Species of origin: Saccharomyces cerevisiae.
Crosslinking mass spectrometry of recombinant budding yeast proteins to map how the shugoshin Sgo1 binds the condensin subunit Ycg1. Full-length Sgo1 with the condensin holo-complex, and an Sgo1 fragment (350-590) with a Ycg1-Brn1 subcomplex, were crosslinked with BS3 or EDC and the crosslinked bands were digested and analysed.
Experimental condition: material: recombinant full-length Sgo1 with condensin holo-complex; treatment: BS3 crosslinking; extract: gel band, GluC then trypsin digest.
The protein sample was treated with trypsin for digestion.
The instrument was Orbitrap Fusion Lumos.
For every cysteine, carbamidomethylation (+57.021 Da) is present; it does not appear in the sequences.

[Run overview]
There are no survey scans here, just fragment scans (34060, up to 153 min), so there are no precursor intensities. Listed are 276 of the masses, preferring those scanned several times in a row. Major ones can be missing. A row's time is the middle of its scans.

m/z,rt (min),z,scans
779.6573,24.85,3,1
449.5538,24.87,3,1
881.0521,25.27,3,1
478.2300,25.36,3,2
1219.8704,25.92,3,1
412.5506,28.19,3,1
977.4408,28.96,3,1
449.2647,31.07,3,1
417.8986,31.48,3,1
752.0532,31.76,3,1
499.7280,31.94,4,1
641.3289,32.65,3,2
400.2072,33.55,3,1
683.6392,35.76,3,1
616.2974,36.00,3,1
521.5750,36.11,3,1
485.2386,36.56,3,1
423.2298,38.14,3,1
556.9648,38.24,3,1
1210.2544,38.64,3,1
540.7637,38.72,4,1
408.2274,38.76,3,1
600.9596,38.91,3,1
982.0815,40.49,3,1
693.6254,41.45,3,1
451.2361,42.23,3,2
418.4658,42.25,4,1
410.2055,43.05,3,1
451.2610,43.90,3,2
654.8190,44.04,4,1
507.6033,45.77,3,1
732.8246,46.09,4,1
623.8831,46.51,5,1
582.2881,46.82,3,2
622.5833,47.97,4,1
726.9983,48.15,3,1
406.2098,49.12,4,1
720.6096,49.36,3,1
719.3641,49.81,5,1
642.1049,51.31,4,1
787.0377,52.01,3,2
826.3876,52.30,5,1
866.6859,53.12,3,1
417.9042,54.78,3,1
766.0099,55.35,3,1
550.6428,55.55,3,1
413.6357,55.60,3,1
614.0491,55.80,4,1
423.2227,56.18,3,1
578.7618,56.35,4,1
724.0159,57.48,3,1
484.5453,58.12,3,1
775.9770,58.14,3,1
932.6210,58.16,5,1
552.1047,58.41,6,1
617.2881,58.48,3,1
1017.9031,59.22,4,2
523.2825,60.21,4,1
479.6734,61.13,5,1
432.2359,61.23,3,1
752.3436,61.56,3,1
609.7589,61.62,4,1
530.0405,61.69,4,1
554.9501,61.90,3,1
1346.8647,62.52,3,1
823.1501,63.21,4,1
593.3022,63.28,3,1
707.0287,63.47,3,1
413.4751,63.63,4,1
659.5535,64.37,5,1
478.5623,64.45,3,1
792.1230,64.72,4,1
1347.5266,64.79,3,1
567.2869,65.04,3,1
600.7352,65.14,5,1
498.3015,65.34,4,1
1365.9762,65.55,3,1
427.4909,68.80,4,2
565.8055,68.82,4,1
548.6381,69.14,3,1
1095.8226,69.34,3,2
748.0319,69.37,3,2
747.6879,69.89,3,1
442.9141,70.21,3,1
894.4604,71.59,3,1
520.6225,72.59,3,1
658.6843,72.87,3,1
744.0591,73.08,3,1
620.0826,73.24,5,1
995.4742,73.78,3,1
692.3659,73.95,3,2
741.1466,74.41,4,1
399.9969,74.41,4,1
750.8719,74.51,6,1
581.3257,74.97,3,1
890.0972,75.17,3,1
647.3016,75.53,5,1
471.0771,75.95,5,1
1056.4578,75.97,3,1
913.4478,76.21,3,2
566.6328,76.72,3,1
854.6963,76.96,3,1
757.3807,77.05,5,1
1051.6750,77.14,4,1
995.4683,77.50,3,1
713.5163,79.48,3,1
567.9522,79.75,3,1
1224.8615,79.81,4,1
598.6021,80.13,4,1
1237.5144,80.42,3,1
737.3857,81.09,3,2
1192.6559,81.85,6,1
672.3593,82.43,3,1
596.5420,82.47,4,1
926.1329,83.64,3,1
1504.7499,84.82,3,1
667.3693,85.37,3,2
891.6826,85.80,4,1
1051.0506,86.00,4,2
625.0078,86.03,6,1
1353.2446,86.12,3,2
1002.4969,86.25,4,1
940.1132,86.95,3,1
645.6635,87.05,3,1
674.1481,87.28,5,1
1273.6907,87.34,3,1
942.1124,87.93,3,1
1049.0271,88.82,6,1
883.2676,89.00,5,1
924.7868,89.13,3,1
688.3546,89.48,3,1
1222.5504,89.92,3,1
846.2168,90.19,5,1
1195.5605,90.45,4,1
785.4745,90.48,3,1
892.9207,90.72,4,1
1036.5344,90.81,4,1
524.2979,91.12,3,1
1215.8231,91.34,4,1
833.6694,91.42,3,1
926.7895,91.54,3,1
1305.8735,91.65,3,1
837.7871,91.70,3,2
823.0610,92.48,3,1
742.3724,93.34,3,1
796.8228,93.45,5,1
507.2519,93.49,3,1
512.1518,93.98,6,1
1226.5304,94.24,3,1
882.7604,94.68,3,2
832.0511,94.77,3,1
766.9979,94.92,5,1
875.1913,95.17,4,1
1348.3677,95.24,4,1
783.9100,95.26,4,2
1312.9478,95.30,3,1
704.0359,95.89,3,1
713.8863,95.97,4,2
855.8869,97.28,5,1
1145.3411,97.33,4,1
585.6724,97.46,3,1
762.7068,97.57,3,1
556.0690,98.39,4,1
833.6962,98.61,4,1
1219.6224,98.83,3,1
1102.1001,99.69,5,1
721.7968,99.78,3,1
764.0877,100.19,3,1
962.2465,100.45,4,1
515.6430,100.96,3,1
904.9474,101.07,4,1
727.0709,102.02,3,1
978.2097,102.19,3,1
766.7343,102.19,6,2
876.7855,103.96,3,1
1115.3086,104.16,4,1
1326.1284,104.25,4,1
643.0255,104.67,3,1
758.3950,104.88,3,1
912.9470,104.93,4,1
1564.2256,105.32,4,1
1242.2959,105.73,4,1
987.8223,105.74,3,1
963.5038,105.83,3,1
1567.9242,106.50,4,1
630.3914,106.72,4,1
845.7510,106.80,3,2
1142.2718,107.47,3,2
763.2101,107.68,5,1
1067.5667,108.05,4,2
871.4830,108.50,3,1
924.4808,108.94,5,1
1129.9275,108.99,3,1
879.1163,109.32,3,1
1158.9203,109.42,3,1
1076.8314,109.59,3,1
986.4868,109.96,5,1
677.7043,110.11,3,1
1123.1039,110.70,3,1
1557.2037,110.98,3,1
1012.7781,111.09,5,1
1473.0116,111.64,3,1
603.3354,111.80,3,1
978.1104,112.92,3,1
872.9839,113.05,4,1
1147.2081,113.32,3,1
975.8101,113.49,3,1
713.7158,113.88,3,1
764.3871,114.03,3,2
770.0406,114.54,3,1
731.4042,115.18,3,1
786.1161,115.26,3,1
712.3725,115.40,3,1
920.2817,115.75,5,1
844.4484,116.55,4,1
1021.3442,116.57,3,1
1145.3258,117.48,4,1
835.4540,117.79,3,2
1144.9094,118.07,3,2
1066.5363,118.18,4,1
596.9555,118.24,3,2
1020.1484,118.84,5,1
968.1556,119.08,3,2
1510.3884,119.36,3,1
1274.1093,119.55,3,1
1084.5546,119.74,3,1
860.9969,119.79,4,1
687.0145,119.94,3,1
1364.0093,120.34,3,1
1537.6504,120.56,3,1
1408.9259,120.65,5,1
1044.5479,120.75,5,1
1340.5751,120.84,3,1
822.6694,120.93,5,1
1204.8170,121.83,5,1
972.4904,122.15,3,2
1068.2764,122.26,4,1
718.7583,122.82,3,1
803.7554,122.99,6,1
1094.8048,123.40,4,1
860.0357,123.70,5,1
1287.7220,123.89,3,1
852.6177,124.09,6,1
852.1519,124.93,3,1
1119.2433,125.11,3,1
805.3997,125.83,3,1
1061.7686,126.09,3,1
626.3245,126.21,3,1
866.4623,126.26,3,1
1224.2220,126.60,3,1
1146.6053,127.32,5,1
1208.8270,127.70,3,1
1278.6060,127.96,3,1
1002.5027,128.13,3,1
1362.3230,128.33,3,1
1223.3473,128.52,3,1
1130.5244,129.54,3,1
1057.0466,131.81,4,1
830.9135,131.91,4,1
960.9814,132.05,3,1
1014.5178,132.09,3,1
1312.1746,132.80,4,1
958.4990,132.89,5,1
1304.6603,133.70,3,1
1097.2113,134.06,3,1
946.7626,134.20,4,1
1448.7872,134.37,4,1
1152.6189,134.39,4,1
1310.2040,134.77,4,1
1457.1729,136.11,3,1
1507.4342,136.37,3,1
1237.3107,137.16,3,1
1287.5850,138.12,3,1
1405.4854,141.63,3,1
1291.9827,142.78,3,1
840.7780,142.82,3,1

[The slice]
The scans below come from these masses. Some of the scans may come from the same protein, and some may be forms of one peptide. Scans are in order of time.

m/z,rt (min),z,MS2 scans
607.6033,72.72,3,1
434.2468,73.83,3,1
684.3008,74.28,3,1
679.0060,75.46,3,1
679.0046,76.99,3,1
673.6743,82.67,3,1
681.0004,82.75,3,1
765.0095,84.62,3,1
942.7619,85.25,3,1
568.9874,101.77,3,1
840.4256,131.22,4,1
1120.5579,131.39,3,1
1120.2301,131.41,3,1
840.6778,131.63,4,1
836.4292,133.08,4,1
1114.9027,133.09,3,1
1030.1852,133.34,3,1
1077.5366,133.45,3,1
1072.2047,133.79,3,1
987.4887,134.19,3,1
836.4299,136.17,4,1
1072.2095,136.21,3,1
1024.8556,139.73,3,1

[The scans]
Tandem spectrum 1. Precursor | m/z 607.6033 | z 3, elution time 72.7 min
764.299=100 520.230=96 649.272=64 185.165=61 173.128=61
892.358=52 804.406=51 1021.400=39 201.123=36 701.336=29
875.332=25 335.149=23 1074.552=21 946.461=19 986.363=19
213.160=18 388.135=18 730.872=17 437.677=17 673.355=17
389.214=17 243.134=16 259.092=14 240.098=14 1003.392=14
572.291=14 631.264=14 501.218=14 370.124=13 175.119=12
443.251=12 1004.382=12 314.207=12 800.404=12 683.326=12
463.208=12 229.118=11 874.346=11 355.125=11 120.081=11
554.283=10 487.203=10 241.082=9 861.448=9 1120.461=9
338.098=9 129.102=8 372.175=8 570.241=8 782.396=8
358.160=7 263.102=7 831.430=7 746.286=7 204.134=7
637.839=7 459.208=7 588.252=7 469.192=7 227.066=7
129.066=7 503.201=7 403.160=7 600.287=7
Putative IDs:
- SLIEEEVEQDEGQCR [almost certain, 99%]
Labelled peaks: 173.128: a2+, 175.119: y1+, 201.123: b2+, 229.118: internal-EV, 241.082: internal-EE-H2O, 243.134: internal-IE, 259.092: internal-EE, 314.207: b3+, 335.149: y2+, 358.160: internal-EEV, 370.124: internal-EEE-H2O, 372.175: internal-IEE, 388.135: internal-EEE, 437.677: y7-H2O++, 443.251: b4+, 463.208: y3+, 487.203: internal-EEEV, 501.218: internal-IEEE, 503.201: y4-NH3+, 520.230: y4+, 554.283: b5-H2O+, 572.291: b5+, 631.264: y5-H2O+, 649.272: y5+, 683.326: b6-H2O+, 701.336: b6+, 746.286: y6-H2O+, 764.299: y6+, 782.396: b7-H2O+, 800.404: b7+, 874.346: y7-H2O+, 875.332: y7-NH3+, 892.358: y7+, 1003.392: y8-H2O+, 1004.382: y8-NH3+, 1021.400: y8+, 1120.461: y9+
Likely interfering peptide: VIFDASIKDTQNVGQGK (3+), giving 204.134: y2+, 213.160: b2+, 389.214: y4+, 831.430: y8+, 946.461: y9+, 1074.552: y10+

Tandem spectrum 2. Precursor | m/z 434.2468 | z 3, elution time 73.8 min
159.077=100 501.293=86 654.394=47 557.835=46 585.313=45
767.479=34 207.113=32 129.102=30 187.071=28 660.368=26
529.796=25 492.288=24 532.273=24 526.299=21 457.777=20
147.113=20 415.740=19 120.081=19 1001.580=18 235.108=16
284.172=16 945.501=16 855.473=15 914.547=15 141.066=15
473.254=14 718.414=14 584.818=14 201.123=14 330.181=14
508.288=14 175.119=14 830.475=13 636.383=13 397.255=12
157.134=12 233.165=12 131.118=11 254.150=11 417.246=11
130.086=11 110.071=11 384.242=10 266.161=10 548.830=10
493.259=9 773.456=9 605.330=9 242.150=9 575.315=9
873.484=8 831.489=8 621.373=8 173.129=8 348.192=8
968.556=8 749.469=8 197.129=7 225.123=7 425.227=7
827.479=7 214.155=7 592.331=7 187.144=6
Putative IDs:
- DAISFIKEIHK [almost certain, 99%]
Labelled peaks: 110.071: imm(H), 120.081: imm(F), 129.102: y1-H2O+, 130.086: y1-NH3+, 147.113: y1+, 159.077: a2+, 173.129: internal-IS-CO, 187.071: b2+, 201.123: internal-IS, 207.113: internal-SF-CO, 235.108: internal-SF, 266.161: y2-H2O+, 284.172: y2+, 330.181: internal-ISF-H2O, 348.192: internal-ISF, 384.242: y6++, 397.255: y3+, 457.777: y7++, 492.288: y8-H2O++, 501.293: y8++, 508.288: y4-H2O+, 526.299: y4+, 548.830: y9-H2O++, 557.835: y9++, 636.383: y5-H2O+, 654.394: y5+, 749.469: y6-H2O+, 767.479: y6+, 914.547: y7+, 1001.580: y8+
Likely interfering peptide: LQLDGLKDIER (3+), giving 175.119: y1+, 242.150: b2+, 417.246: y3+, 532.273: y4+, 660.368: y5+, 773.456: y6+, 830.475: y7+, 945.501: y8+

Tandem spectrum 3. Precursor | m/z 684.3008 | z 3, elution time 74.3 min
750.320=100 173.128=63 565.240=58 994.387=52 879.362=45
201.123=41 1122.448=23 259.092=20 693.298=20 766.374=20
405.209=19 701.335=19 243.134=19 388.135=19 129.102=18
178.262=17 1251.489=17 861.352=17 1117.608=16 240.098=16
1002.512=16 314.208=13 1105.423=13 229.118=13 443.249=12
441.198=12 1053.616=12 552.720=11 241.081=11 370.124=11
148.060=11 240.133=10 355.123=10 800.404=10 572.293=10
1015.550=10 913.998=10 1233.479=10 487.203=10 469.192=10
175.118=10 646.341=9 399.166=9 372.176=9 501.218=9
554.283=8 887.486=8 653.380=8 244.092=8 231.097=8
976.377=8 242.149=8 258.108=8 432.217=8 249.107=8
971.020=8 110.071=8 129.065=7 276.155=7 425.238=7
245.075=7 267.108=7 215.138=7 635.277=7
Compared with scan 1, the neutral mass is about 230.09 Da heavier. Shared peaks include scan 1's b2+, b3+, b4+, b5+, b6+ and b7+. Moved by the same mass: scan 1's y1+ to 405.209 (y3+ here), y2+ to 565.240 (y4+ here), y3+ to 693.298 (y5+ here), y4+ to 750.320 (y6+ here), y5+ to 879.362 (y7+ here).
Putative IDs:
- SLIEEEVEQDEGQCRTE [almost certain, 99%]
Labelled peaks: 148.060: y1+, 173.128: a2+, 201.123: b2+, 215.138: internal-IE-CO, 229.118: internal-EV, 231.097: y2-H2O+, 240.098: internal-EQ-H2O, 241.081: internal-EE-H2O, 243.134: internal-IE, 244.092: internal-QD, 245.075: internal-DE, 249.107: y2+, 258.108: internal-EQ, 259.092: internal-EE, 314.208: b3+, 370.124: internal-EEE-H2O, 372.176: internal-IEE, 388.135: internal-EEE, 405.209: y3+, 425.238: b4-H2O+, 443.249: b4+, 487.203: internal-EEEV, 501.218: internal-IEEE, 552.720: y9-H2O++, 554.283: b5-H2O+, 565.240: y4+, 572.293: b5+, 693.298: y5+, 701.335: b6+, 750.320: y6+, 800.404: b7+, 861.352: y7-H2O+, 879.362: y7+, 976.377: y8-H2O+, 994.387: y8+, 1105.423: y9-NH3+, 1122.448: y9+, 1233.479: y10-H2O+, 1251.489: y10+

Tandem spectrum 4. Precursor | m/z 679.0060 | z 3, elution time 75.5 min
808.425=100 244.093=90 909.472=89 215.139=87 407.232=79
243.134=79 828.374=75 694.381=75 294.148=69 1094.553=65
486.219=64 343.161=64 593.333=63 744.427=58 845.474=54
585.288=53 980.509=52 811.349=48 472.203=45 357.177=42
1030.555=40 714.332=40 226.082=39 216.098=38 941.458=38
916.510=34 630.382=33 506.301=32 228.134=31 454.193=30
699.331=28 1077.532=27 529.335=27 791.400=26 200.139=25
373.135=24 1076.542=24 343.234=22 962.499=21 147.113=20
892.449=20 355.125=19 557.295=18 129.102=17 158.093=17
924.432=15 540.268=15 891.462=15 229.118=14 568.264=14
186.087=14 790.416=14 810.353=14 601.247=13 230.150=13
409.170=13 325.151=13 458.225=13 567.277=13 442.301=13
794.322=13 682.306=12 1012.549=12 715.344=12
Putative IDs:
- IENEVENINATNTSVLM[+15.9949]K [almost certain, 99%]
Labelled peaks: 129.102: y1-H2O+, 147.113: y1+, 158.093: internal-NA-CO, 186.087: internal-NA, 200.139: internal-NI-CO, 215.139: a2+, 216.098: internal-TN, 226.082: internal-EN-H2O, 228.134: internal-NI, 229.118: internal-EV, 230.150: y2-CH4SO+, 243.134: b2+, 244.093: internal-EN, 294.148: y2+, 325.151: internal-NEV-H2O, 343.161: internal-NEV, 343.234: y3-CH4SO+, 355.125: internal-ENE-H2O, 357.177: b3+, 373.135: internal-ENE, 407.232: y3+, 442.301: y4-CH4SO+, 458.225: a4+, 472.203: internal-ENEV, 486.219: b4+, 506.301: y4+, 529.335: y5-CH4SO+, 557.295: a5+, 567.277: b5-H2O+, 568.264: b5-NH3+, 585.288: b5+, 593.333: y5+, 630.382: y6-CH4SO+, 694.381: y6+, 714.332: b6+, 744.427: y7-CH4SO+, 790.416: y7-H2O+, 791.400: y7-NH3+, 808.425: y7+, 811.349: b7-NH3+, 828.374: b7+, 845.474: y8-CH4SO+, 891.462: y8-H2O+, 892.449: y8-NH3+, 909.472: y8+, 916.510: y9-CH4SO+, 924.432: b8-NH3+, 941.458: b8+, 962.499: y9-H2O+, 980.509: y9+, 1030.555: y10-CH4SO+, 1076.542: y10-H2O+, 1077.532: y10-NH3+, 1094.553: y10+

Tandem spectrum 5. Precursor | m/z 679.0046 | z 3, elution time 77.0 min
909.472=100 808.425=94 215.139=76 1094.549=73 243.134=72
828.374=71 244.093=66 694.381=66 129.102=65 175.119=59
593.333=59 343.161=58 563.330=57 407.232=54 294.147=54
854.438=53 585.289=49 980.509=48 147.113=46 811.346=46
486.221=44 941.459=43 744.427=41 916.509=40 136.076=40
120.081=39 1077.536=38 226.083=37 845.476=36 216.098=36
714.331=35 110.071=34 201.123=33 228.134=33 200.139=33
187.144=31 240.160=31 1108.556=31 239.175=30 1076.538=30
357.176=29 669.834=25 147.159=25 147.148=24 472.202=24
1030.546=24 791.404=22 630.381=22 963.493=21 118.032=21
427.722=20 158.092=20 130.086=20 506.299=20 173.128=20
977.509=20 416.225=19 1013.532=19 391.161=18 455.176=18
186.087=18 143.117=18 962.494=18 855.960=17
Same precursor as scan 4, but 2 min later. The peaks in common include scan 4's y3+, y4+, y5+, y6+, y7+, y8+, y9+ and y10+.
Putative IDs:
- IENEVENINATNTSVLM[+15.9949]K [almost certain, 99%]
Labelled peaks: 129.102: y1-H2O+, 130.086: y1-NH3+, 147.113: y1+, 158.092: internal-NA-CO, 186.087: internal-NA, 200.139: internal-NI-CO, 215.139: a2+, 216.098: internal-TN, 226.083: internal-EN-H2O, 228.134: internal-NI, 243.134: b2+, 244.093: internal-EN, 294.147: y2+, 343.161: internal-NEV, 357.176: b3+, 407.232: y3+, 472.202: internal-ENEV, 486.221: b4+, 506.299: y4+, 585.289: b5+, 593.333: y5+, 630.381: y6-CH4SO+, 694.381: y6+, 714.331: b6+, 744.427: y7-CH4SO+, 791.404: y7-NH3+, 808.425: y7+, 811.346: b7-NH3+, 828.374: b7+, 845.476: y8-CH4SO+, 909.472: y8+, 916.509: y9-CH4SO+, 941.459: b8+, 962.494: y9-H2O+, 963.493: y9-H2O+ M+1, 980.509: y9+, 1076.538: y10-H2O+, 1077.536: y10-H2O+ M+1, 1094.549: y10+

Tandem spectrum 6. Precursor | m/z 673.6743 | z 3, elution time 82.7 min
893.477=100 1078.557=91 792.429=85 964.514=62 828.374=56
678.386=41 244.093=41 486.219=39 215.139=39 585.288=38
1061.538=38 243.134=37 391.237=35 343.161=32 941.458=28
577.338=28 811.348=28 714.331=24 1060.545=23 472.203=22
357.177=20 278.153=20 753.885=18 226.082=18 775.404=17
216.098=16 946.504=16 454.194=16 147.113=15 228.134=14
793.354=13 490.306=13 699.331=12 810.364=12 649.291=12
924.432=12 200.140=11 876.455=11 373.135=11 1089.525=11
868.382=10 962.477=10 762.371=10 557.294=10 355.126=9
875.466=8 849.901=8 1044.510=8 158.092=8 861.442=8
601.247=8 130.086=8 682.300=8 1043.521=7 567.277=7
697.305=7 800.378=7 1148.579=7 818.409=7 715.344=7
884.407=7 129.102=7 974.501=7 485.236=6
Compared with scan 5, the neutral mass is about 15.99 Da lighter. Shared peaks include scan 5's b2+, b3+, b4+, b5+, b6+, b7+, b8+ and y1+. Shifted by that mass: that scan's y2+ to 278.153, y3+ to 391.237, y4+ to 490.306, y5+ to 577.338, y6+ to 678.386.
Putative IDs:
- IENEVENINATNTSVLMK [almost certain, 99%]
Labelled peaks: 129.102: y1-H2O+, 130.086: y1-NH3+, 147.113: y1+, 200.140: internal-NI-CO, 215.139: a2+, 216.098: internal-TN, 226.082: internal-EN-H2O, 228.134: internal-NI, 243.134: b2+, 244.093: internal-EN, 278.153: y2+, 343.161: internal-NEV, 355.126: internal-ENE-H2O, 357.177: b3+, 373.135: internal-ENE, 391.237: y3+, 472.203: internal-ENEV, 486.219: b4+, 490.306: y4+, 557.294: a5+, 567.277: b5-H2O+, 577.338: y5+, 585.288: b5+, 678.386: y6+, 697.305: b6-NH3+, 714.331: b6+, 775.404: y7-NH3+, 792.429: y7+, 800.378: a7+, 810.364: b7-H2O+, 811.348: b7-NH3+, 828.374: b7+, 875.466: y8-H2O+, 876.455: y8-NH3+, 893.477: y8+, 924.432: b8-NH3+, 941.458: b8+, 946.504: y9-H2O+, 964.514: y9+, 1060.545: y10-H2O+, 1061.538: y10-NH3+, 1078.557: y10+

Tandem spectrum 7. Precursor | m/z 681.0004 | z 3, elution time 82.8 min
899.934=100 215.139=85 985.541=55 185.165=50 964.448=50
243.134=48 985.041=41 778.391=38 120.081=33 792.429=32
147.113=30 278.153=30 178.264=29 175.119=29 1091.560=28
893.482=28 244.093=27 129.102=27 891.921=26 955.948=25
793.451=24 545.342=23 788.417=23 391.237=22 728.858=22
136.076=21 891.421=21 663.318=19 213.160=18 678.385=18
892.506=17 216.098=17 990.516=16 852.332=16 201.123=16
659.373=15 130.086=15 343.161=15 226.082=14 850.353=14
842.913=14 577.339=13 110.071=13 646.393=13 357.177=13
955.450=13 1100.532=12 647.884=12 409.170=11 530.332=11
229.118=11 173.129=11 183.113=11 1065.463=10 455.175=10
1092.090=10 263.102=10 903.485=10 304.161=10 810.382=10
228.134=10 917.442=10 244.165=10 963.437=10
Against scan 6, this peptide measures about 21.98 Da heavier. The peaks in common include that scan's b3+, y1+, y2+, y3+, y5+, y6+, y7+ and y8+. Moved by the same mass: scan 6's b7+ to 850.353, b8+ to 963.437.
Putative IDs:
- IENEVENINATNTSVLMK + a sodium ion in place of a proton (+21.982 Da) (site open) [highly likely, 90%]
Labelled peaks: 129.102: y1-H2O+, 130.086: y1-NH3+, 147.113: y1+, 185.165: internal-VL-CO, 201.123: internal-EV-CO, 213.160: internal-VL, 215.139: a2+, 216.098: internal-TN, 226.082: internal-EN-H2O, 228.134: internal-NI, 229.118: internal-EV, 243.134: b2+, 244.093: internal-EN, 278.153: y2+, 343.161: internal-NEV, 357.177: b3+, 391.237: y3+, 577.339: y5+, 678.385: y6+, 728.858: y13++, 778.391: y14++, 792.429: y7+, 842.913: y15++, 850.353: b7+, 891.421: y16-NH3++, 891.921: y16-NH3++ M+1, 893.482: y8+, 899.934: y16++, 955.450: y17-H2O++, 955.948: y17-NH3++, 963.437: b8+, 964.448: y17++

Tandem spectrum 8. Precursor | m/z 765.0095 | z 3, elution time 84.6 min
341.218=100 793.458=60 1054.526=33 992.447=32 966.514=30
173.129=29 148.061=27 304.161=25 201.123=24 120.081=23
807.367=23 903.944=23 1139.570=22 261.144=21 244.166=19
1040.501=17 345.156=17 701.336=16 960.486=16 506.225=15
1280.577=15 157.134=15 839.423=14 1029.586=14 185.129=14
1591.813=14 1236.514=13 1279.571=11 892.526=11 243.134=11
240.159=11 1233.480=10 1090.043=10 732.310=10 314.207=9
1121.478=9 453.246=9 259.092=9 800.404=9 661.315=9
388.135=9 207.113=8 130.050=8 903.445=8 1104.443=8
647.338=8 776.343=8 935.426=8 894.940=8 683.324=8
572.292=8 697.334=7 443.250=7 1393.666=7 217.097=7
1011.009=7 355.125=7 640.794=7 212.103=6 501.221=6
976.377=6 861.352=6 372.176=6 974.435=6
Relative to scan 3, this peptide measures about 242.13 Da heavier. The peaks in common include scan 3's b2+, b3+, b4+, b5+, b6+, b7+ and y1+. Moved by the same mass: scan 3's y3+ to 647.338 (y5+ here), y4+ to 807.367 (y6+ here), y5+ to 935.426 (y7+ here), y6+ to 992.447 (y8+ here), y8+ to 1236.514 (y10+ here).
Putative IDs:
- SLIEEEVEQDEGQCRTELE [almost certain, 99%]
Labelled peaks: 130.050: y1-H2O+, 148.061: y1+, 173.129: a2+, 201.123: b2+, 243.134: y2-H2O+, 261.144: y2+, 314.207: b3+, 372.176: y3-H2O+, 388.135: internal-EEE, 443.250: b4+, 501.221: internal-IEEE, 572.292: b5+, 647.338: y5+, 683.324: b6-H2O+, 701.336: b6+, 800.404: b7+, 807.367: y6+, 935.426: y7+, 974.435: y8-H2O+, 992.447: y8+, 1236.514: y10+

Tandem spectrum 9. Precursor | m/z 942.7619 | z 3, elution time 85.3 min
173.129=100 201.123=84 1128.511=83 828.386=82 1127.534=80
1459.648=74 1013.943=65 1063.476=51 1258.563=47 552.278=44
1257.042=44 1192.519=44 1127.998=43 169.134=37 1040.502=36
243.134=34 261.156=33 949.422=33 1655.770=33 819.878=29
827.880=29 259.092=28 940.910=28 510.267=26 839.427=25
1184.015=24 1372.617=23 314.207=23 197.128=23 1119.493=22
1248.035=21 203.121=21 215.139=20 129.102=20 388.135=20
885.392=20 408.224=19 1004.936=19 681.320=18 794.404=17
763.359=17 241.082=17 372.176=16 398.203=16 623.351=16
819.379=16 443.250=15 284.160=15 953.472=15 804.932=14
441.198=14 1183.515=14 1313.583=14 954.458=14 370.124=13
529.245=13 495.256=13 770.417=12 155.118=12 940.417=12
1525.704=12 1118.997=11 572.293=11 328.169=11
Relative to scan 8, the neutral mass is about 533.26 Da heavier. Recurring here: scan 8's b2+, b3+, b4+ and b5+. Shifted by that mass: that scan's y1+ to 681.320 (y6+ here), y2+ to 794.404 (y7+ here), y8+ to 1525.704 (y13+ here).
Putative IDs:
- SLIEEEVEQDEGQCRTELEGSFNK [almost certain, 99%]
Labelled peaks: 129.102: y1-H2O+, 173.129: a2+, 201.123: b2+, 215.139: internal-IE-CO, 241.082: internal-EE-H2O, 243.134: internal-IE, 259.092: internal-EE, 261.156: y2+, 314.207: b3+, 370.124: internal-EEE-H2O, 372.176: internal-IEE, 388.135: internal-EEE, 408.224: y3+, 443.250: b4+, 495.256: y4+, 552.278: y5+, 572.293: b5+, 681.320: y6+, 763.359: y13++, 794.404: y7+, 827.880: y14++, 885.392: y15++, 940.417: y16-H2O++, 940.910: y16-NH3++, 949.422: y16++, 1004.936: y17-H2O++, 1013.943: y17++, 1063.476: y18++, 1118.997: y19-H2O++, 1119.493: y19-NH3++, 1127.998: y19++, 1183.515: y20-H2O++, 1184.015: y20-NH3++, 1192.519: y20++, 1248.035: y21-H2O++, 1257.042: y21++, 1313.583: y22++, 1525.704: y13+

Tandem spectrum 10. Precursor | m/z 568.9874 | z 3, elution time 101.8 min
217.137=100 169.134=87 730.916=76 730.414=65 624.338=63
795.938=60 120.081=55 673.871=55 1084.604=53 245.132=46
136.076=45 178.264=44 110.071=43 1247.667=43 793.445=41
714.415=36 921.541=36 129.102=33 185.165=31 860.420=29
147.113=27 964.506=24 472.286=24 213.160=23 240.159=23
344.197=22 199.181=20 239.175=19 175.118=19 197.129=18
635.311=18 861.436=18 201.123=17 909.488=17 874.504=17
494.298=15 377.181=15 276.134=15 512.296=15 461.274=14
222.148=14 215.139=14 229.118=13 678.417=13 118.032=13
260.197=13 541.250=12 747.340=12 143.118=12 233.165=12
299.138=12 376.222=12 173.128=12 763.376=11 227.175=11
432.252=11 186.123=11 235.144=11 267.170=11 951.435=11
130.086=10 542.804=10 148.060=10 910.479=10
Putative IDs:
- LMIVYYKDAISFIK as its M+1 isotope [almost certain, 99%]
Labelled peaks: 120.081: imm(F), 129.102: y1-H2O+, 130.086: y1-NH3+, 136.076: imm(Y), 147.113: y1+, 173.128: internal-IS-CO, 185.165: internal-IV-CO, 201.123: internal-IS, 213.160: internal-IV, 217.137: a2+, 245.132: b2+, 260.197: y2+, 376.222: internal-IVY, 461.274: y8++, 494.298: y4+, 542.804: y9++, 624.338: y10++, 673.871: y11++, 678.417: y6+, 730.414: y12++, 730.916: y12++ M+1, 793.445: y7+, 795.938: y13++, 921.541: y8+, 1084.604: y9+, 1247.667: y10+

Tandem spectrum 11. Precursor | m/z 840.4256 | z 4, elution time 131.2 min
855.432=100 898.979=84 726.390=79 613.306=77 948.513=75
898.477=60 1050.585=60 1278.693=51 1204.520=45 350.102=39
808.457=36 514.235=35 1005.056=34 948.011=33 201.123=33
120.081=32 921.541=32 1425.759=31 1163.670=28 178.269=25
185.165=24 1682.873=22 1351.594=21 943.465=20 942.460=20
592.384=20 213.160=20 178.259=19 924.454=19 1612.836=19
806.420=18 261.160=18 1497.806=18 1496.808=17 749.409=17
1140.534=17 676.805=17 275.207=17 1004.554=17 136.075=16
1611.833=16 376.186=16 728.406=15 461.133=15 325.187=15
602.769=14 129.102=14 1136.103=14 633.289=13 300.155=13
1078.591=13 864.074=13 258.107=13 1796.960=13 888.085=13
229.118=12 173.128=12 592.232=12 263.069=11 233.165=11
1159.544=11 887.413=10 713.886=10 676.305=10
Putative IDs:
- NRNEVLESM[+15.9949]DFLVLADAFDIELSEFGIKK [almost certain, 99%]
Labelled peaks: 120.081: imm(F), 129.102: y1-H2O+, 173.128: internal-LS-CO, 185.165: internal-VL-CO, 201.123: internal-LS, 213.160: internal-VL, 229.118: internal-EV, 233.165: internal-FL-CO, 258.107: internal-ADA, 261.160: internal-FL, 263.069: internal-M[+15.9949]D, 275.207: y2+, 300.155: internal-LAD, 350.102: internal-SM[+15.9949]D, 376.186: internal-DFL, 514.235: b4+, 592.384: y5+, 602.769: b10++, 613.306: b5+, 676.305: b11++, 726.390: b6+, 806.420: y14++, 808.457: y7+, 855.432: b7+, 898.477: y16++, 898.979: y16++ M+1, 921.541: y8+, 924.454: b8-H2O+, 942.460: b8+, 943.465: b8+ M+1, 948.011: y17++, 1004.554: y18++, 1005.056: y18++ M+1, 1050.585: y9+, 1140.534: b10-CH4SO+, 1163.670: y10+, 1204.520: b10+, 1278.693: y11+, 1351.594: b11+, 1425.759: y12+, 1496.808: y13+, 1497.806: y13+ M+1, 1611.833: y14+, 1612.836: b14-CH4SO+, 1682.873: y15+

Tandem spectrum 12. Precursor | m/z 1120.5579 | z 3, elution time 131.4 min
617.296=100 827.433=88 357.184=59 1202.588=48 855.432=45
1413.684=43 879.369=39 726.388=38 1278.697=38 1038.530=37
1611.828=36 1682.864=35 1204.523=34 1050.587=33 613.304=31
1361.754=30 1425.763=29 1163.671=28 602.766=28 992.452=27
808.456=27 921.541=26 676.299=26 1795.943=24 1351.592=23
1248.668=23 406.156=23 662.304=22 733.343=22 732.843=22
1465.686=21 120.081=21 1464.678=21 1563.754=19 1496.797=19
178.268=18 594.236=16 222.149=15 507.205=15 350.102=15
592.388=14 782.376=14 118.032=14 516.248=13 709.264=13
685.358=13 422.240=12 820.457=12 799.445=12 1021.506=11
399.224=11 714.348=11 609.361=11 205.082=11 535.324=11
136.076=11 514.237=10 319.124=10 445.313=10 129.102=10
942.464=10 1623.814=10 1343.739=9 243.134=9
Putative IDs:
- NRNEVLESM[+15.9949]DFLVLADAFDIELSEFGIKK as its M+1 isotope [highly likely, 90%]
Labelled peaks: 120.081: imm(F), 129.102: y1-H2O+, 243.134: internal-LE, 350.102: internal-SM[+15.9949]D, 399.224: internal-VLAD, 445.313: y4+, 514.237: b4+, 592.388: y5+, 602.766: b10++, 613.304: b5+, 676.299: b11++, 726.388: b6+, 732.843: b12++, 733.343: b12++ M+1, 782.376: b13++, 808.456: y7+, 827.433: a7+, 855.432: b7+, 921.541: y8+, 942.464: b8+, 1050.587: y9+, 1163.671: y10+, 1204.523: b10+, 1278.697: y11+, 1351.592: b11+, 1425.763: y12+, 1464.678: b12+, 1465.686: b12+ M+1, 1496.797: y13+, 1563.754: b13+, 1611.828: y14+, 1682.864: y15+, 1795.943: y16+

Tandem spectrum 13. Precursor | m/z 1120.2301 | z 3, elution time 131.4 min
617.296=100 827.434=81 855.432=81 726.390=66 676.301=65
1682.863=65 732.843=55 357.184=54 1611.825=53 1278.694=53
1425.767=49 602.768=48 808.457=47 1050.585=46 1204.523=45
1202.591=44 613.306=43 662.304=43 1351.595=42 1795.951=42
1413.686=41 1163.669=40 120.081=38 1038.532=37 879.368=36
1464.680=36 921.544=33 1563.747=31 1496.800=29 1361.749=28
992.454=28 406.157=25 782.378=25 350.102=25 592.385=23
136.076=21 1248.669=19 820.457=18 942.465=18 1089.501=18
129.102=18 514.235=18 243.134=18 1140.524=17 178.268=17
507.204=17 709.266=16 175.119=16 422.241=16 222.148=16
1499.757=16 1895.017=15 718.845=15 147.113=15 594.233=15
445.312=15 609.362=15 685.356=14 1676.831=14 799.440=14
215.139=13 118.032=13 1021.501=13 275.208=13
Same neutral mass as scan 11, at another charge and at about the same time. Shared peaks include scan 11's y8+, y9+, y10+, y11+, y12+, y13+, y14+ and y15+.
Putative IDs:
- NRNEVLESM[+15.9949]DFLVLADAFDIELSEFGIKK [almost certain, 99%]
Labelled peaks: 120.081: imm(F), 129.102: y1-H2O+, 147.113: y1+, 215.139: internal-LE-CO, 243.134: internal-LE, 275.208: y2+, 350.102: internal-SM[+15.9949]D, 445.312: y4+, 514.235: b4+, 592.385: y5+, 602.768: b10++, 613.306: b5+, 676.301: b11++, 726.390: b6+, 732.843: b12++, 782.378: b13++, 808.457: y7+, 827.434: a7+, 855.432: b7+, 921.544: y8+, 942.465: b8+, 1050.585: y9+, 1089.501: b9+, 1140.524: b10-CH4SO+, 1163.669: y10+, 1204.523: b10+, 1278.694: y11+, 1351.595: b11+, 1425.767: y12+, 1464.680: b12+, 1496.800: y13+, 1499.757: b13-CH4SO+, 1563.747: b13+, 1611.825: y14+, 1676.831: b14+, 1682.863: y15+, 1795.951: y16+, 1895.017: y17+

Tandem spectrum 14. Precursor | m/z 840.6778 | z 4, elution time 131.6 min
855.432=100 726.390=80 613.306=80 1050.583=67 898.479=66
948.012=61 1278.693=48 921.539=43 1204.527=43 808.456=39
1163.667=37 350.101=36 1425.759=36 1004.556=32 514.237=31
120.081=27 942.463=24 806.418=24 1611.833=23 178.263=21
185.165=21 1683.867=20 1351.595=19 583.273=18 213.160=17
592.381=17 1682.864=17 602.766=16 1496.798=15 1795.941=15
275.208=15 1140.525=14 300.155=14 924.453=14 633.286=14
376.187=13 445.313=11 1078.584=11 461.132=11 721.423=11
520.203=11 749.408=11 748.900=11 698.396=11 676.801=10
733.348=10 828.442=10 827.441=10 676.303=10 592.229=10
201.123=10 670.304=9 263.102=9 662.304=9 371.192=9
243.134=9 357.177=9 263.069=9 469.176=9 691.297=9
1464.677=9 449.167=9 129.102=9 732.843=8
Putative IDs:
- NRNEVLESM[+15.9949]DFLVLADAFDIELSEFGIKK as its M+1 isotope [almost certain, 99%]
Labelled peaks: 120.081: imm(F), 129.102: y1-H2O+, 185.165: internal-VL-CO, 201.123: internal-LS, 213.160: internal-VL, 243.134: internal-LE, 263.069: internal-M[+15.9949]D, 263.102: internal-DF, 275.208: y2+, 300.155: internal-LAD, 350.101: internal-SM[+15.9949]D, 371.192: internal-LADA, 376.187: internal-DFL, 445.313: y4+, 449.167: internal-DAFD, 514.237: b4+, 592.381: y5+, 602.766: b10++, 613.306: b5+, 676.303: b11++, 676.801: b11++ M+1, 698.396: a6+, 721.423: y6+, 726.390: b6+, 732.843: b12++, 733.348: b12++ M+1, 748.900: y13++, 749.408: y13++ M+1, 806.418: y14++, 808.456: y7+, 827.441: a7+, 828.442: a7+ M+1, 855.432: b7+, 898.479: y16++, 921.539: y8+, 924.453: b8-H2O+, 942.463: b8+, 948.012: y17++, 1004.556: y18++, 1050.583: y9+, 1140.525: b10-CH4SO+, 1163.667: y10+, 1204.527: b10+, 1278.693: y11+, 1351.595: b11+, 1425.759: y12+, 1464.677: b12+, 1496.798: y13+, 1611.833: y14+, 1682.864: y15+, 1683.867: b15-CH4SO+, 1795.941: y16+

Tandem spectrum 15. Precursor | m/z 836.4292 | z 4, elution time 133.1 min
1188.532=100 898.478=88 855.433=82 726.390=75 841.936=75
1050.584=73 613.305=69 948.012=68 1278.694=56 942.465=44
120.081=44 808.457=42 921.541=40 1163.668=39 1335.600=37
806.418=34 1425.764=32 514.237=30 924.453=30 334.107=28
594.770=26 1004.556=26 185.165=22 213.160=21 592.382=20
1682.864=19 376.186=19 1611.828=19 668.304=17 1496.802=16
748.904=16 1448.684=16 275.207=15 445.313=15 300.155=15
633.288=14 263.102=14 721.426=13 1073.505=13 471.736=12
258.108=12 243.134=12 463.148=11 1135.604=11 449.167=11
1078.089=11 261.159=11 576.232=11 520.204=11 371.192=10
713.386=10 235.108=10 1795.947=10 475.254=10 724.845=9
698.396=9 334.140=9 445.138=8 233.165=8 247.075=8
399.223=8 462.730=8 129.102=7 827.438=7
Compared with scan 13, the neutral mass is about 15.98 Da lighter. Recurring here: that scan's y9+, y10+, y11+, y12+, y13+, y14+, y15+ and y16+. Shifted by that mass, divided by the ion's charge: that scan's b9+ to 1073.505, b10+ to 1188.532, b10++ to 594.770, b11+ to 1335.600, b11++ to 668.304.
Putative IDs:
- NRNEVLESMDFLVLADAFDIELSEFGIKK [almost certain, 99%]
Labelled peaks: 120.081: imm(F), 129.102: y1-H2O+, 185.165: internal-VL-CO, 213.160: internal-VL, 233.165: internal-FL-CO, 235.108: internal-DF-CO, 243.134: internal-LE, 247.075: internal-MD, 258.108: internal-ADA, 261.159: internal-FL, 263.102: internal-DF, 275.207: y2+, 300.155: internal-LAD, 334.107: internal-SMD, 334.140: internal-DAF, 371.192: internal-LADA, 376.186: internal-DFL, 399.223: internal-VLAD, 445.313: y4+, 449.167: internal-DAFD, 462.730: b8-H2O++, 463.148: internal-ESMD, 471.736: b8++, 475.254: internal-DFLV, 514.237: b4+, 592.382: y5+, 594.770: b10++, 613.305: b5+, 668.304: b11++, 698.396: a6+, 713.386: y12++, 721.426: y6+, 724.845: b12++, 726.390: b6+, 748.904: y13++, 806.418: y14++, 808.457: y7+, 827.438: a7+, 841.936: y15++, 855.433: b7+, 898.478: y16++, 921.541: y8+, 924.453: b8-H2O+, 942.465: b8+, 948.012: y17++, 1004.556: y18++, 1050.584: y9+, 1073.505: b9+, 1078.089: y19++, 1135.604: y20++, 1163.668: y10+, 1188.532: b10+, 1278.694: y11+, 1335.600: b11+, 1425.764: y12+, 1448.684: b12+, 1496.802: y13+, 1611.828: y14+, 1682.864: y15+, 1795.947: y16+

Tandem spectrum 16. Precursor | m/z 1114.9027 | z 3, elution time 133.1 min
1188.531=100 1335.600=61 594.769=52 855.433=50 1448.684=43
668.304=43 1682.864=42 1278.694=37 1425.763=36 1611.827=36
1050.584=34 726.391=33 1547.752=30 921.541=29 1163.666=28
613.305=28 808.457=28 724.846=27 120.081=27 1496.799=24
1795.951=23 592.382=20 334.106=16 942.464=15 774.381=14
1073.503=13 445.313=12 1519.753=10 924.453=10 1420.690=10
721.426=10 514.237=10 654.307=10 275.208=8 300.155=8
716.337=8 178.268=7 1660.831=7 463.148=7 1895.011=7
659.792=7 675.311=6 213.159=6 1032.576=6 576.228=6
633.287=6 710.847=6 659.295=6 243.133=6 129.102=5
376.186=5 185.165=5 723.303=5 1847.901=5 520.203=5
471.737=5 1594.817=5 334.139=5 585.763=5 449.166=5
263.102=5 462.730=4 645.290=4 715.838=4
The same neutral mass as scan 15, in a different charge state and at about the same time. The peaks in common include that scan's y9+, y10+, y11+, y12+, y13+, y14+, y15+ and y16+.
Putative IDs:
- NRNEVLESMDFLVLADAFDIELSEFGIKK [almost certain, 99%]
Labelled peaks: 120.081: imm(F), 129.102: y1-H2O+, 185.165: internal-VL-CO, 213.159: internal-VL, 243.133: internal-LE, 263.102: internal-DF, 275.208: y2+, 300.155: internal-LAD, 334.106: internal-SMD, 334.139: internal-DAF, 376.186: internal-DFL, 445.313: y4+, 449.166: internal-DAFD, 462.730: b8-H2O++, 463.148: internal-ESMD, 471.737: b8++, 514.237: b4+, 585.763: b10-H2O++, 592.382: y5+, 594.769: b10++, 613.305: b5+, 659.295: b11-H2O++, 659.792: b11-NH3++, 668.304: b11++, 715.838: b12-H2O++, 716.337: b12-NH3++, 721.426: y6+, 724.846: b12++, 726.391: b6+, 774.381: b13++, 808.457: y7+, 855.433: b7+, 921.541: y8+, 924.453: b8-H2O+, 942.464: b8+, 1032.576: y9-H2O+, 1050.584: y9+, 1073.503: b9+, 1163.666: y10+, 1188.531: b10+, 1278.694: y11+, 1335.600: b11+, 1420.690: a12+, 1425.763: y12+, 1448.684: b12+, 1496.799: y13+, 1519.753: a13+, 1547.752: b13+, 1611.827: y14+, 1660.831: b14+, 1682.864: y15+, 1795.951: y16+, 1895.011: y17+

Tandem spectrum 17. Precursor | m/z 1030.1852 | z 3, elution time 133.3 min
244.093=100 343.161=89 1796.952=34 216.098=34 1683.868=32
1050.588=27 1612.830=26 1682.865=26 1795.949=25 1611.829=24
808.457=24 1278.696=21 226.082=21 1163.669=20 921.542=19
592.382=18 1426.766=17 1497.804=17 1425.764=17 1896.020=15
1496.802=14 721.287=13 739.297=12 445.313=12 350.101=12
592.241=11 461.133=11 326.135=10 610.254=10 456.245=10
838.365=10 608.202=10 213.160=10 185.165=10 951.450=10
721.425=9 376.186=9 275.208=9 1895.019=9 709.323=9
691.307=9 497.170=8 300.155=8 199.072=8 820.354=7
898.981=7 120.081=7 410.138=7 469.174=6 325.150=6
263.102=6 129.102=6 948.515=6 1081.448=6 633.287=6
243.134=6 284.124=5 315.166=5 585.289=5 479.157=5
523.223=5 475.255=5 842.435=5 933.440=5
Compared with scan 13, the neutral mass is about 270.13 Da lighter. Recurring here: that scan's y10+, y11+, y12+, y13+, y14+, y15+, y16+ and y17+. Shifted by that mass: that scan's b4+ to 244.093 (b2+ here), b6+ to 456.245 (b4+ here), b7+ to 585.289 (b5+ here), b11+ to 1081.448 (b9+ here).
Putative IDs:
- NEVLESM[+15.9949]DFLVLADAFDIELSEFGIKK [almost certain, 99%]
Labelled peaks: 120.081: imm(F), 129.102: y1-H2O+, 185.165: internal-VL-CO, 213.160: internal-VL, 216.098: a2+, 226.082: b2-H2O+, 243.134: internal-LE, 244.093: b2+, 263.102: internal-DF, 275.208: y2+, 300.155: internal-LAD, 315.166: a3+, 325.150: b3-H2O+, 326.135: b3-NH3+, 343.161: b3+, 350.101: internal-SM[+15.9949]D, 376.186: internal-DFL, 410.138: internal-M[+15.9949]DF, 445.313: y4+, 456.245: b4+, 475.255: internal-DFLV, 497.170: internal-SM[+15.9949]DF, 523.223: internal-M[+15.9949]DFL, 585.289: b5+, 592.382: y5+, 721.425: y6+, 808.457: y7+, 921.542: y8+, 1050.588: y9+, 1081.448: b9+, 1163.669: y10+, 1278.696: y11+, 1425.764: y12+, 1426.766: y12+ M+1, 1496.802: y13+, 1497.804: y13+ M+1, 1611.829: y14+, 1612.830: y14+ M+1, 1682.865: y15+, 1683.868: y15+ M+1, 1795.949: y16+, 1796.952: y16+ M+1, 1895.019: y17+, 1896.020: y17+ M+1

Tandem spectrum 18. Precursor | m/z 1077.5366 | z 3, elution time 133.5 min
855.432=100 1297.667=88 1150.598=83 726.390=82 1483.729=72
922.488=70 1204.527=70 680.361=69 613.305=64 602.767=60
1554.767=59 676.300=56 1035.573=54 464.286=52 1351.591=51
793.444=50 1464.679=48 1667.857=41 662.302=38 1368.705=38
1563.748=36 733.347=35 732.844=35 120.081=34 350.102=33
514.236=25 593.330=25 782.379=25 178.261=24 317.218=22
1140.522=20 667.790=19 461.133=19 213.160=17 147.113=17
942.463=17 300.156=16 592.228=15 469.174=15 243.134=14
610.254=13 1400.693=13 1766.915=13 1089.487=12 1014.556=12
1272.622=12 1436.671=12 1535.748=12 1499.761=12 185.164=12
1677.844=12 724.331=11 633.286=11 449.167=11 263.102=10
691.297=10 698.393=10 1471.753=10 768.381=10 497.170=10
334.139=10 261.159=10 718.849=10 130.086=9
Compared with scan 13, the neutral mass is about 128.08 Da lighter. The peaks in common include that scan's b10++, b11+, b11++, b12+, b12++, b13+, b13++ and y1+. Shifted by that mass: that scan's y7+ to 680.361 (y6+ here), y9+ to 922.488 (y8+ here), y10+ to 1035.573 (y9+ here), y11+ to 1150.598 (y10+ here), y12+ to 1297.667 (y11+ here).
Putative IDs:
- NRNEVLESM[+15.9949]DFLVLADAFDIELSEFGIK [almost certain, 99%]
Labelled peaks: 120.081: imm(F), 130.086: y1-NH3+, 147.113: y1+, 185.164: internal-VL-CO, 213.160: internal-VL, 243.134: internal-LE, 261.159: internal-FL, 263.102: internal-DF, 300.156: internal-LAD, 317.218: y3+, 334.139: internal-DAF, 350.102: internal-SM[+15.9949]D, 449.167: internal-DAFD, 464.286: y4+, 497.170: internal-SM[+15.9949]DF, 514.236: b4+, 593.330: y5+, 602.767: b10++, 613.305: b5+, 667.790: b11-NH3++, 676.300: b11++, 680.361: y6+, 698.393: a6+, 724.331: b12-NH3++, 726.390: b6+, 732.844: b12++, 733.347: b12++ M+1, 782.379: b13++, 793.444: y7+, 855.432: b7+, 922.488: y8+, 942.463: b8+, 1035.573: y9+, 1140.522: b10-CH4SO+, 1150.598: y10+, 1204.527: b10+, 1297.667: y11+, 1351.591: b11+, 1368.705: y12+, 1464.679: b12+, 1483.729: y13+, 1535.748: a13+, 1554.767: y14+, 1563.748: b13+, 1667.857: y15+, 1766.915: y16+

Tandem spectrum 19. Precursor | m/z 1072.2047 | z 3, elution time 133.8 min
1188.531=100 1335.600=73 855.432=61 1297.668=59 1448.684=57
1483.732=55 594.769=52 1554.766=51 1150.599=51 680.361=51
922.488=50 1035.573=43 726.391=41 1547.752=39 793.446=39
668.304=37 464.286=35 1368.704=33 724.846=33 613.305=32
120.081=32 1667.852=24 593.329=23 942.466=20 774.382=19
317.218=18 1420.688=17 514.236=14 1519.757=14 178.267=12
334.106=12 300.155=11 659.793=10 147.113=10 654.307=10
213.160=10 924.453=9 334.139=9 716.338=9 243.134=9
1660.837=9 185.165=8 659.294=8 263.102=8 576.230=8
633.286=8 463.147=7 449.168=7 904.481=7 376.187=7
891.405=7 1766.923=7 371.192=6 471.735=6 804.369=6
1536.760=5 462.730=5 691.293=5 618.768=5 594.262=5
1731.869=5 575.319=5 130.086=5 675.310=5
Relative to scan 18, the neutral mass is about 16.00 Da lighter. Shared peaks include scan 18's y9+, y10+, y11+, y12+, y13+, y14+, y15+ and y16+. Shifted by that mass, divided by the ion's charge: scan 18's b10+ to 1188.531, b10++ to 594.769, b11+ to 1335.600, b11++ to 668.304, b12+ to 1448.684.
Putative IDs:
- NRNEVLESMDFLVLADAFDIELSEFGIK [almost certain, 99%]
Labelled peaks: 120.081: imm(F), 130.086: y1-NH3+, 147.113: y1+, 185.165: internal-VL-CO, 213.160: internal-VL, 243.134: internal-LE, 263.102: internal-DF, 300.155: internal-LAD, 317.218: y3+, 334.106: internal-SMD, 334.139: internal-DAF, 371.192: internal-LADA, 376.187: internal-DFL, 449.168: internal-DAFD, 462.730: b8-H2O++, 463.147: internal-ESMD, 464.286: y4+, 471.735: b8++, 514.236: b4+, 575.319: y5-H2O+, 593.329: y5+, 594.769: b10++, 613.305: b5+, 659.294: b11-H2O++, 659.793: b11-NH3++, 668.304: b11++, 680.361: y6+, 716.338: b12-NH3++, 724.846: b12++, 726.391: b6+, 774.382: b13++, 793.446: y7+, 855.432: b7+, 904.481: y8-H2O+, 922.488: y8+, 924.453: b8-H2O+, 942.466: b8+, 1035.573: y9+, 1150.599: y10+, 1188.531: b10+, 1297.668: y11+, 1335.600: b11+, 1368.704: y12+, 1420.688: a12+, 1448.684: b12+, 1483.732: y13+, 1519.757: a13+, 1536.760: y14-H2O+, 1547.752: b13+, 1554.766: y14+, 1660.837: b14+, 1667.852: y15+, 1731.869: b15+, 1766.923: y16+

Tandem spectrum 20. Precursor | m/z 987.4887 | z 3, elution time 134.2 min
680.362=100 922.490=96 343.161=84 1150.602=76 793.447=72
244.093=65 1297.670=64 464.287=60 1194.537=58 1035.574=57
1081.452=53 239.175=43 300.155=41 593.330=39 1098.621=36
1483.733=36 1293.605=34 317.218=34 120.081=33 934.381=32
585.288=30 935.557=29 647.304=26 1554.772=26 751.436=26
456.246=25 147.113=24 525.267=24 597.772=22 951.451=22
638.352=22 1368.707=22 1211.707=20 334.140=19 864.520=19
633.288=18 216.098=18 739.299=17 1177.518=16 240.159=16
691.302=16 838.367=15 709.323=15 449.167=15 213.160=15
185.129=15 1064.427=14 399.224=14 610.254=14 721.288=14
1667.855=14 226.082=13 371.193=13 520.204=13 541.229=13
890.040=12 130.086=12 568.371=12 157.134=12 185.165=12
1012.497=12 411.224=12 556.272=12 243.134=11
Compared with scan 17, the neutral mass is about 128.09 Da lighter. Recurring here: scan 17's b2+, b3+, b4+, b5+ and b9+. Moved by the same mass: scan 17's y2+ to 147.113 (y1+ here), y4+ to 317.218 (y3+ here), y5+ to 464.287 (y4+ here), y6+ to 593.330 (y5+ here), y7+ to 680.362 (y6+ here).
Putative IDs:
- NEVLESM[+15.9949]DFLVLADAFDIELSEFGIK [almost certain, 99%]
Labelled peaks: 120.081: imm(F), 130.086: y1-NH3+, 147.113: y1+, 157.134: internal-LA-CO, 185.129: internal-LA, 185.165: internal-VL-CO, 213.160: internal-VL, 216.098: a2+, 226.082: b2-H2O+, 243.134: internal-LE, 244.093: b2+, 300.155: internal-LAD, 317.218: y3+, 334.140: internal-DAF, 343.161: b3+, 371.193: internal-LADA, 399.224: internal-VLAD, 449.167: internal-DAFD, 456.246: b4+, 464.287: y4+, 585.288: b5+, 593.330: y5+, 680.362: y6+, 793.447: y7+, 922.490: y8+, 934.381: b8+, 1035.574: y9+, 1064.427: b9-NH3+, 1081.452: b9+, 1150.602: y10+, 1177.518: b10-NH3+, 1194.537: b10+, 1293.605: b11+, 1297.670: y11+, 1368.707: y12+, 1483.733: y13+, 1554.772: y14+, 1667.855: y15+

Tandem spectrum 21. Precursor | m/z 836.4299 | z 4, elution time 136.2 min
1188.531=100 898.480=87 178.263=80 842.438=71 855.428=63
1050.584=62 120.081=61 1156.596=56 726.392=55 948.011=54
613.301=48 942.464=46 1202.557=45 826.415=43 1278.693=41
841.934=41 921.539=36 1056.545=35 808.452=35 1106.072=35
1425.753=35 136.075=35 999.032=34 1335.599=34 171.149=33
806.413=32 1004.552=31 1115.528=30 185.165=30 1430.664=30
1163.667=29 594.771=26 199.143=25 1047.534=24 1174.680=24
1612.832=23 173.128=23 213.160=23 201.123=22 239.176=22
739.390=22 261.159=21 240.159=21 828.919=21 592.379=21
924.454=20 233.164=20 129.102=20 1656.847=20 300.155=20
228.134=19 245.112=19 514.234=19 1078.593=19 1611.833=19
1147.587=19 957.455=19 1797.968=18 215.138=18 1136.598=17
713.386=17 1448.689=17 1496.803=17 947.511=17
The same precursor as scan 15, but 3 min later. The peaks in common include that scan's y12++, y13+, y14+, y14++, y15++, y16++, y17++ and y18++.
Putative IDs:
- NRNEVLESMDFLVLADAFDIELSEFGIKK [almost certain, 99%]
Labelled peaks: 120.081: imm(F), 129.102: y1-H2O+, 173.128: internal-LS-CO, 185.165: internal-VL-CO, 201.123: internal-LS, 213.160: internal-VL, 233.164: internal-FL-CO, 261.159: internal-FL, 300.155: internal-LAD, 514.234: b4+, 592.379: y5+, 594.771: b10++, 613.301: b5+, 713.386: y12++, 726.392: b6+, 806.413: y14++, 808.452: y7+, 841.934: y15++, 842.438: y15++ M+1, 855.428: b7+, 898.480: y16++, 921.539: y8+, 924.454: b8-H2O+, 942.464: b8+, 948.011: y17++, 1004.552: y18++, 1050.584: y9+, 1163.667: y10+, 1188.531: b10+, 1202.557: b21-H2O++, 1278.693: y11+, 1335.599: b11+, 1425.753: y12+, 1430.664: b12-H2O+, 1448.689: b12+, 1496.803: y13+, 1611.833: y14+, 1612.832: y14+ M+1

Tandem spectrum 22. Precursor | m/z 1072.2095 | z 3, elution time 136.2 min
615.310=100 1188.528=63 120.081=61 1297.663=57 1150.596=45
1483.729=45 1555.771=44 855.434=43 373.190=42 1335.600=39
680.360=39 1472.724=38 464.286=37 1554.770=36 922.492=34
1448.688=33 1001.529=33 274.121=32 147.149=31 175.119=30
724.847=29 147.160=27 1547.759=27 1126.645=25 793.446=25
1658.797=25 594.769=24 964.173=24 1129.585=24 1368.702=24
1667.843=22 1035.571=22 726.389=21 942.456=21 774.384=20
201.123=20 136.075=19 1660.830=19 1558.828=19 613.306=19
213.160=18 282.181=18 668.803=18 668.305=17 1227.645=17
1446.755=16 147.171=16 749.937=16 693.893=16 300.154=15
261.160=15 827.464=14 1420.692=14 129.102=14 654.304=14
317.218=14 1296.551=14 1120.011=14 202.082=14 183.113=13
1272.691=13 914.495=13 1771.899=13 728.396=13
The same precursor as scan 19, but 2 min later. Shared peaks include that scan's y8+, y9+, y10+, y11+, y12+, y13+, y14+ and y15+.
Putative IDs:
- NRNEVLESMDFLVLADAFDIELSEFGIK [almost certain, 99%]
Labelled peaks: 120.081: imm(F), 129.102: y1-H2O+, 183.113: internal-LS-H2O, 201.123: internal-LS, 213.160: internal-VL, 261.160: internal-FL, 300.154: internal-LAD, 317.218: y3+, 464.286: y4+, 594.769: b10++, 613.306: b5+, 668.305: b11++, 668.803: b11++ M+1, 680.360: y6+, 724.847: b12++, 726.389: b6+, 774.384: b13++, 793.446: y7+, 855.434: b7+, 922.492: y8+, 942.456: b8+, 1035.571: y9+, 1150.596: y10+, 1188.528: b10+, 1297.663: y11+, 1335.600: b11+, 1368.702: y12+, 1420.692: a12+, 1448.688: b12+, 1472.724: y26++, 1483.729: y13+, 1547.759: b13+, 1554.770: y14+, 1555.771: y14+ M+1, 1660.830: b14+, 1667.843: y15+

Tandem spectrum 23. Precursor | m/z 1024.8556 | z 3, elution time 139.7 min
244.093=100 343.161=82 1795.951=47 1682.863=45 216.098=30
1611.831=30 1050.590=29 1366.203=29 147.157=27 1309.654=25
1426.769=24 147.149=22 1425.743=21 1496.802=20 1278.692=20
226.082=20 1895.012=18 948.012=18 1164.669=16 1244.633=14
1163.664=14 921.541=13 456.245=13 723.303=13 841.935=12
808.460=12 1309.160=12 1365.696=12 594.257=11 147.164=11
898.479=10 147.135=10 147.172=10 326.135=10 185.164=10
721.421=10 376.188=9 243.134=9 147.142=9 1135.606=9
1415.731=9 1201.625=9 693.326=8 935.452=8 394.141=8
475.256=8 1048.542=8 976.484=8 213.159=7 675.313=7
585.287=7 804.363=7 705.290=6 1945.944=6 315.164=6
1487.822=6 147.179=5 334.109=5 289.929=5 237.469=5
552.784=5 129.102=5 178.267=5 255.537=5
Relative to scan 17, this peptide measures about 15.99 Da lighter. The peaks in common include scan 17's y9+, y10+, y11+, y13+, y14+, y15+, y16+ and y17+.
Putative IDs:
- NEVLESMDFLVLADAFDIELSEFGIKK [almost certain, 99%]
Labelled peaks: 129.102: y1-H2O+, 185.164: internal-VL-CO, 213.159: internal-VL, 216.098: a2+, 226.082: b2-H2O+, 243.134: internal-LE, 244.093: b2+, 315.164: a3+, 326.135: b3-NH3+, 334.109: internal-SMD, 343.161: b3+, 376.188: internal-DFL, 394.141: internal-MDF, 456.245: b4+, 475.256: internal-DFLV, 585.287: b5+, 721.421: y6+, 808.460: y7+, 841.935: y15++, 898.479: y16++, 921.541: y8+, 948.012: y17++, 1050.590: y9+, 1135.606: y20++, 1163.664: y10+, 1164.669: y10+ M+1, 1244.633: y22++, 1278.692: y11+, 1309.160: y23++, 1309.654: y23++ M+1, 1365.696: y24++, 1366.203: y24++ M+1, 1496.802: y13+, 1611.831: y14+, 1682.863: y15+, 1795.951: y16+, 1895.012: y17+

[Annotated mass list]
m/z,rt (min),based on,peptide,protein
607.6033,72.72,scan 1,SLIEEEVEQDEGQCR,YCS4
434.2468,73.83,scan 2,DAISFIKEIHK,YCS4
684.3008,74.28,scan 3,SLIEEEVEQDEGQCRTE,YCS4
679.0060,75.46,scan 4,IENEVENINATNTSVLM[+15.9949]K,YCS4
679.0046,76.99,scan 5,IENEVENINATNTSVLM[+15.9949]K,YCS4
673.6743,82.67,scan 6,IENEVENINATNTSVLMK,YCS4
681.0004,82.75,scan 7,IENEVENINATNTSVLMK with a sodium ion in place of a proton (+21.982 Da) (unlocalised),YCS4
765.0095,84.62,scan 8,SLIEEEVEQDEGQCRTELE,YCS4
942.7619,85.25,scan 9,SLIEEEVEQDEGQCRTELEGSFNK,YCS4
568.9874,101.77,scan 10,LMIVYYKDAISFIK as its M+1 isotope,YCS4
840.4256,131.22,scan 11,NRNEVLESM[+15.9949]DFLVLADAFDIELSEFGIKK,YCS4
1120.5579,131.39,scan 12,NRNEVLESM[+15.9949]DFLVLADAFDIELSEFGIKK as its M+1 isotope,YCS4
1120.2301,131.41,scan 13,NRNEVLESM[+15.9949]DFLVLADAFDIELSEFGIKK,YCS4
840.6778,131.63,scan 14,NRNEVLESM[+15.9949]DFLVLADAFDIELSEFGIKK as its M+1 isotope,YCS4
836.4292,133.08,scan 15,NRNEVLESMDFLVLADAFDIELSEFGIKK,YCS4
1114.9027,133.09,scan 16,NRNEVLESMDFLVLADAFDIELSEFGIKK,YCS4
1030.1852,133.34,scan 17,NEVLESM[+15.9949]DFLVLADAFDIELSEFGIKK,YCS4
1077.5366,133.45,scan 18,NRNEVLESM[+15.9949]DFLVLADAFDIELSEFGIK,YCS4
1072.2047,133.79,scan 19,NRNEVLESMDFLVLADAFDIELSEFGIK,YCS4
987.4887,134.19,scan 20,NEVLESM[+15.9949]DFLVLADAFDIELSEFGIK,YCS4
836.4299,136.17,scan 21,NRNEVLESMDFLVLADAFDIELSEFGIKK,YCS4
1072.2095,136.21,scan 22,NRNEVLESMDFLVLADAFDIELSEFGIK,YCS4
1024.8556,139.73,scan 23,NEVLESMDFLVLADAFDIELSEFGIKK,YCS4

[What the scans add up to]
- Scans 1, 2, 3, 4, 5, 6, 7, 8, 9, 10, 11, 12, 13, 14, 15, 16, 17, 18, 19, 20, 21, 22 and 23: 11 peptides of Condensin complex subunit 1 (YCS4, Q06156). These scans cover residues 475-498, 505-522, 525-542 and 555-583 of its 1176 residues.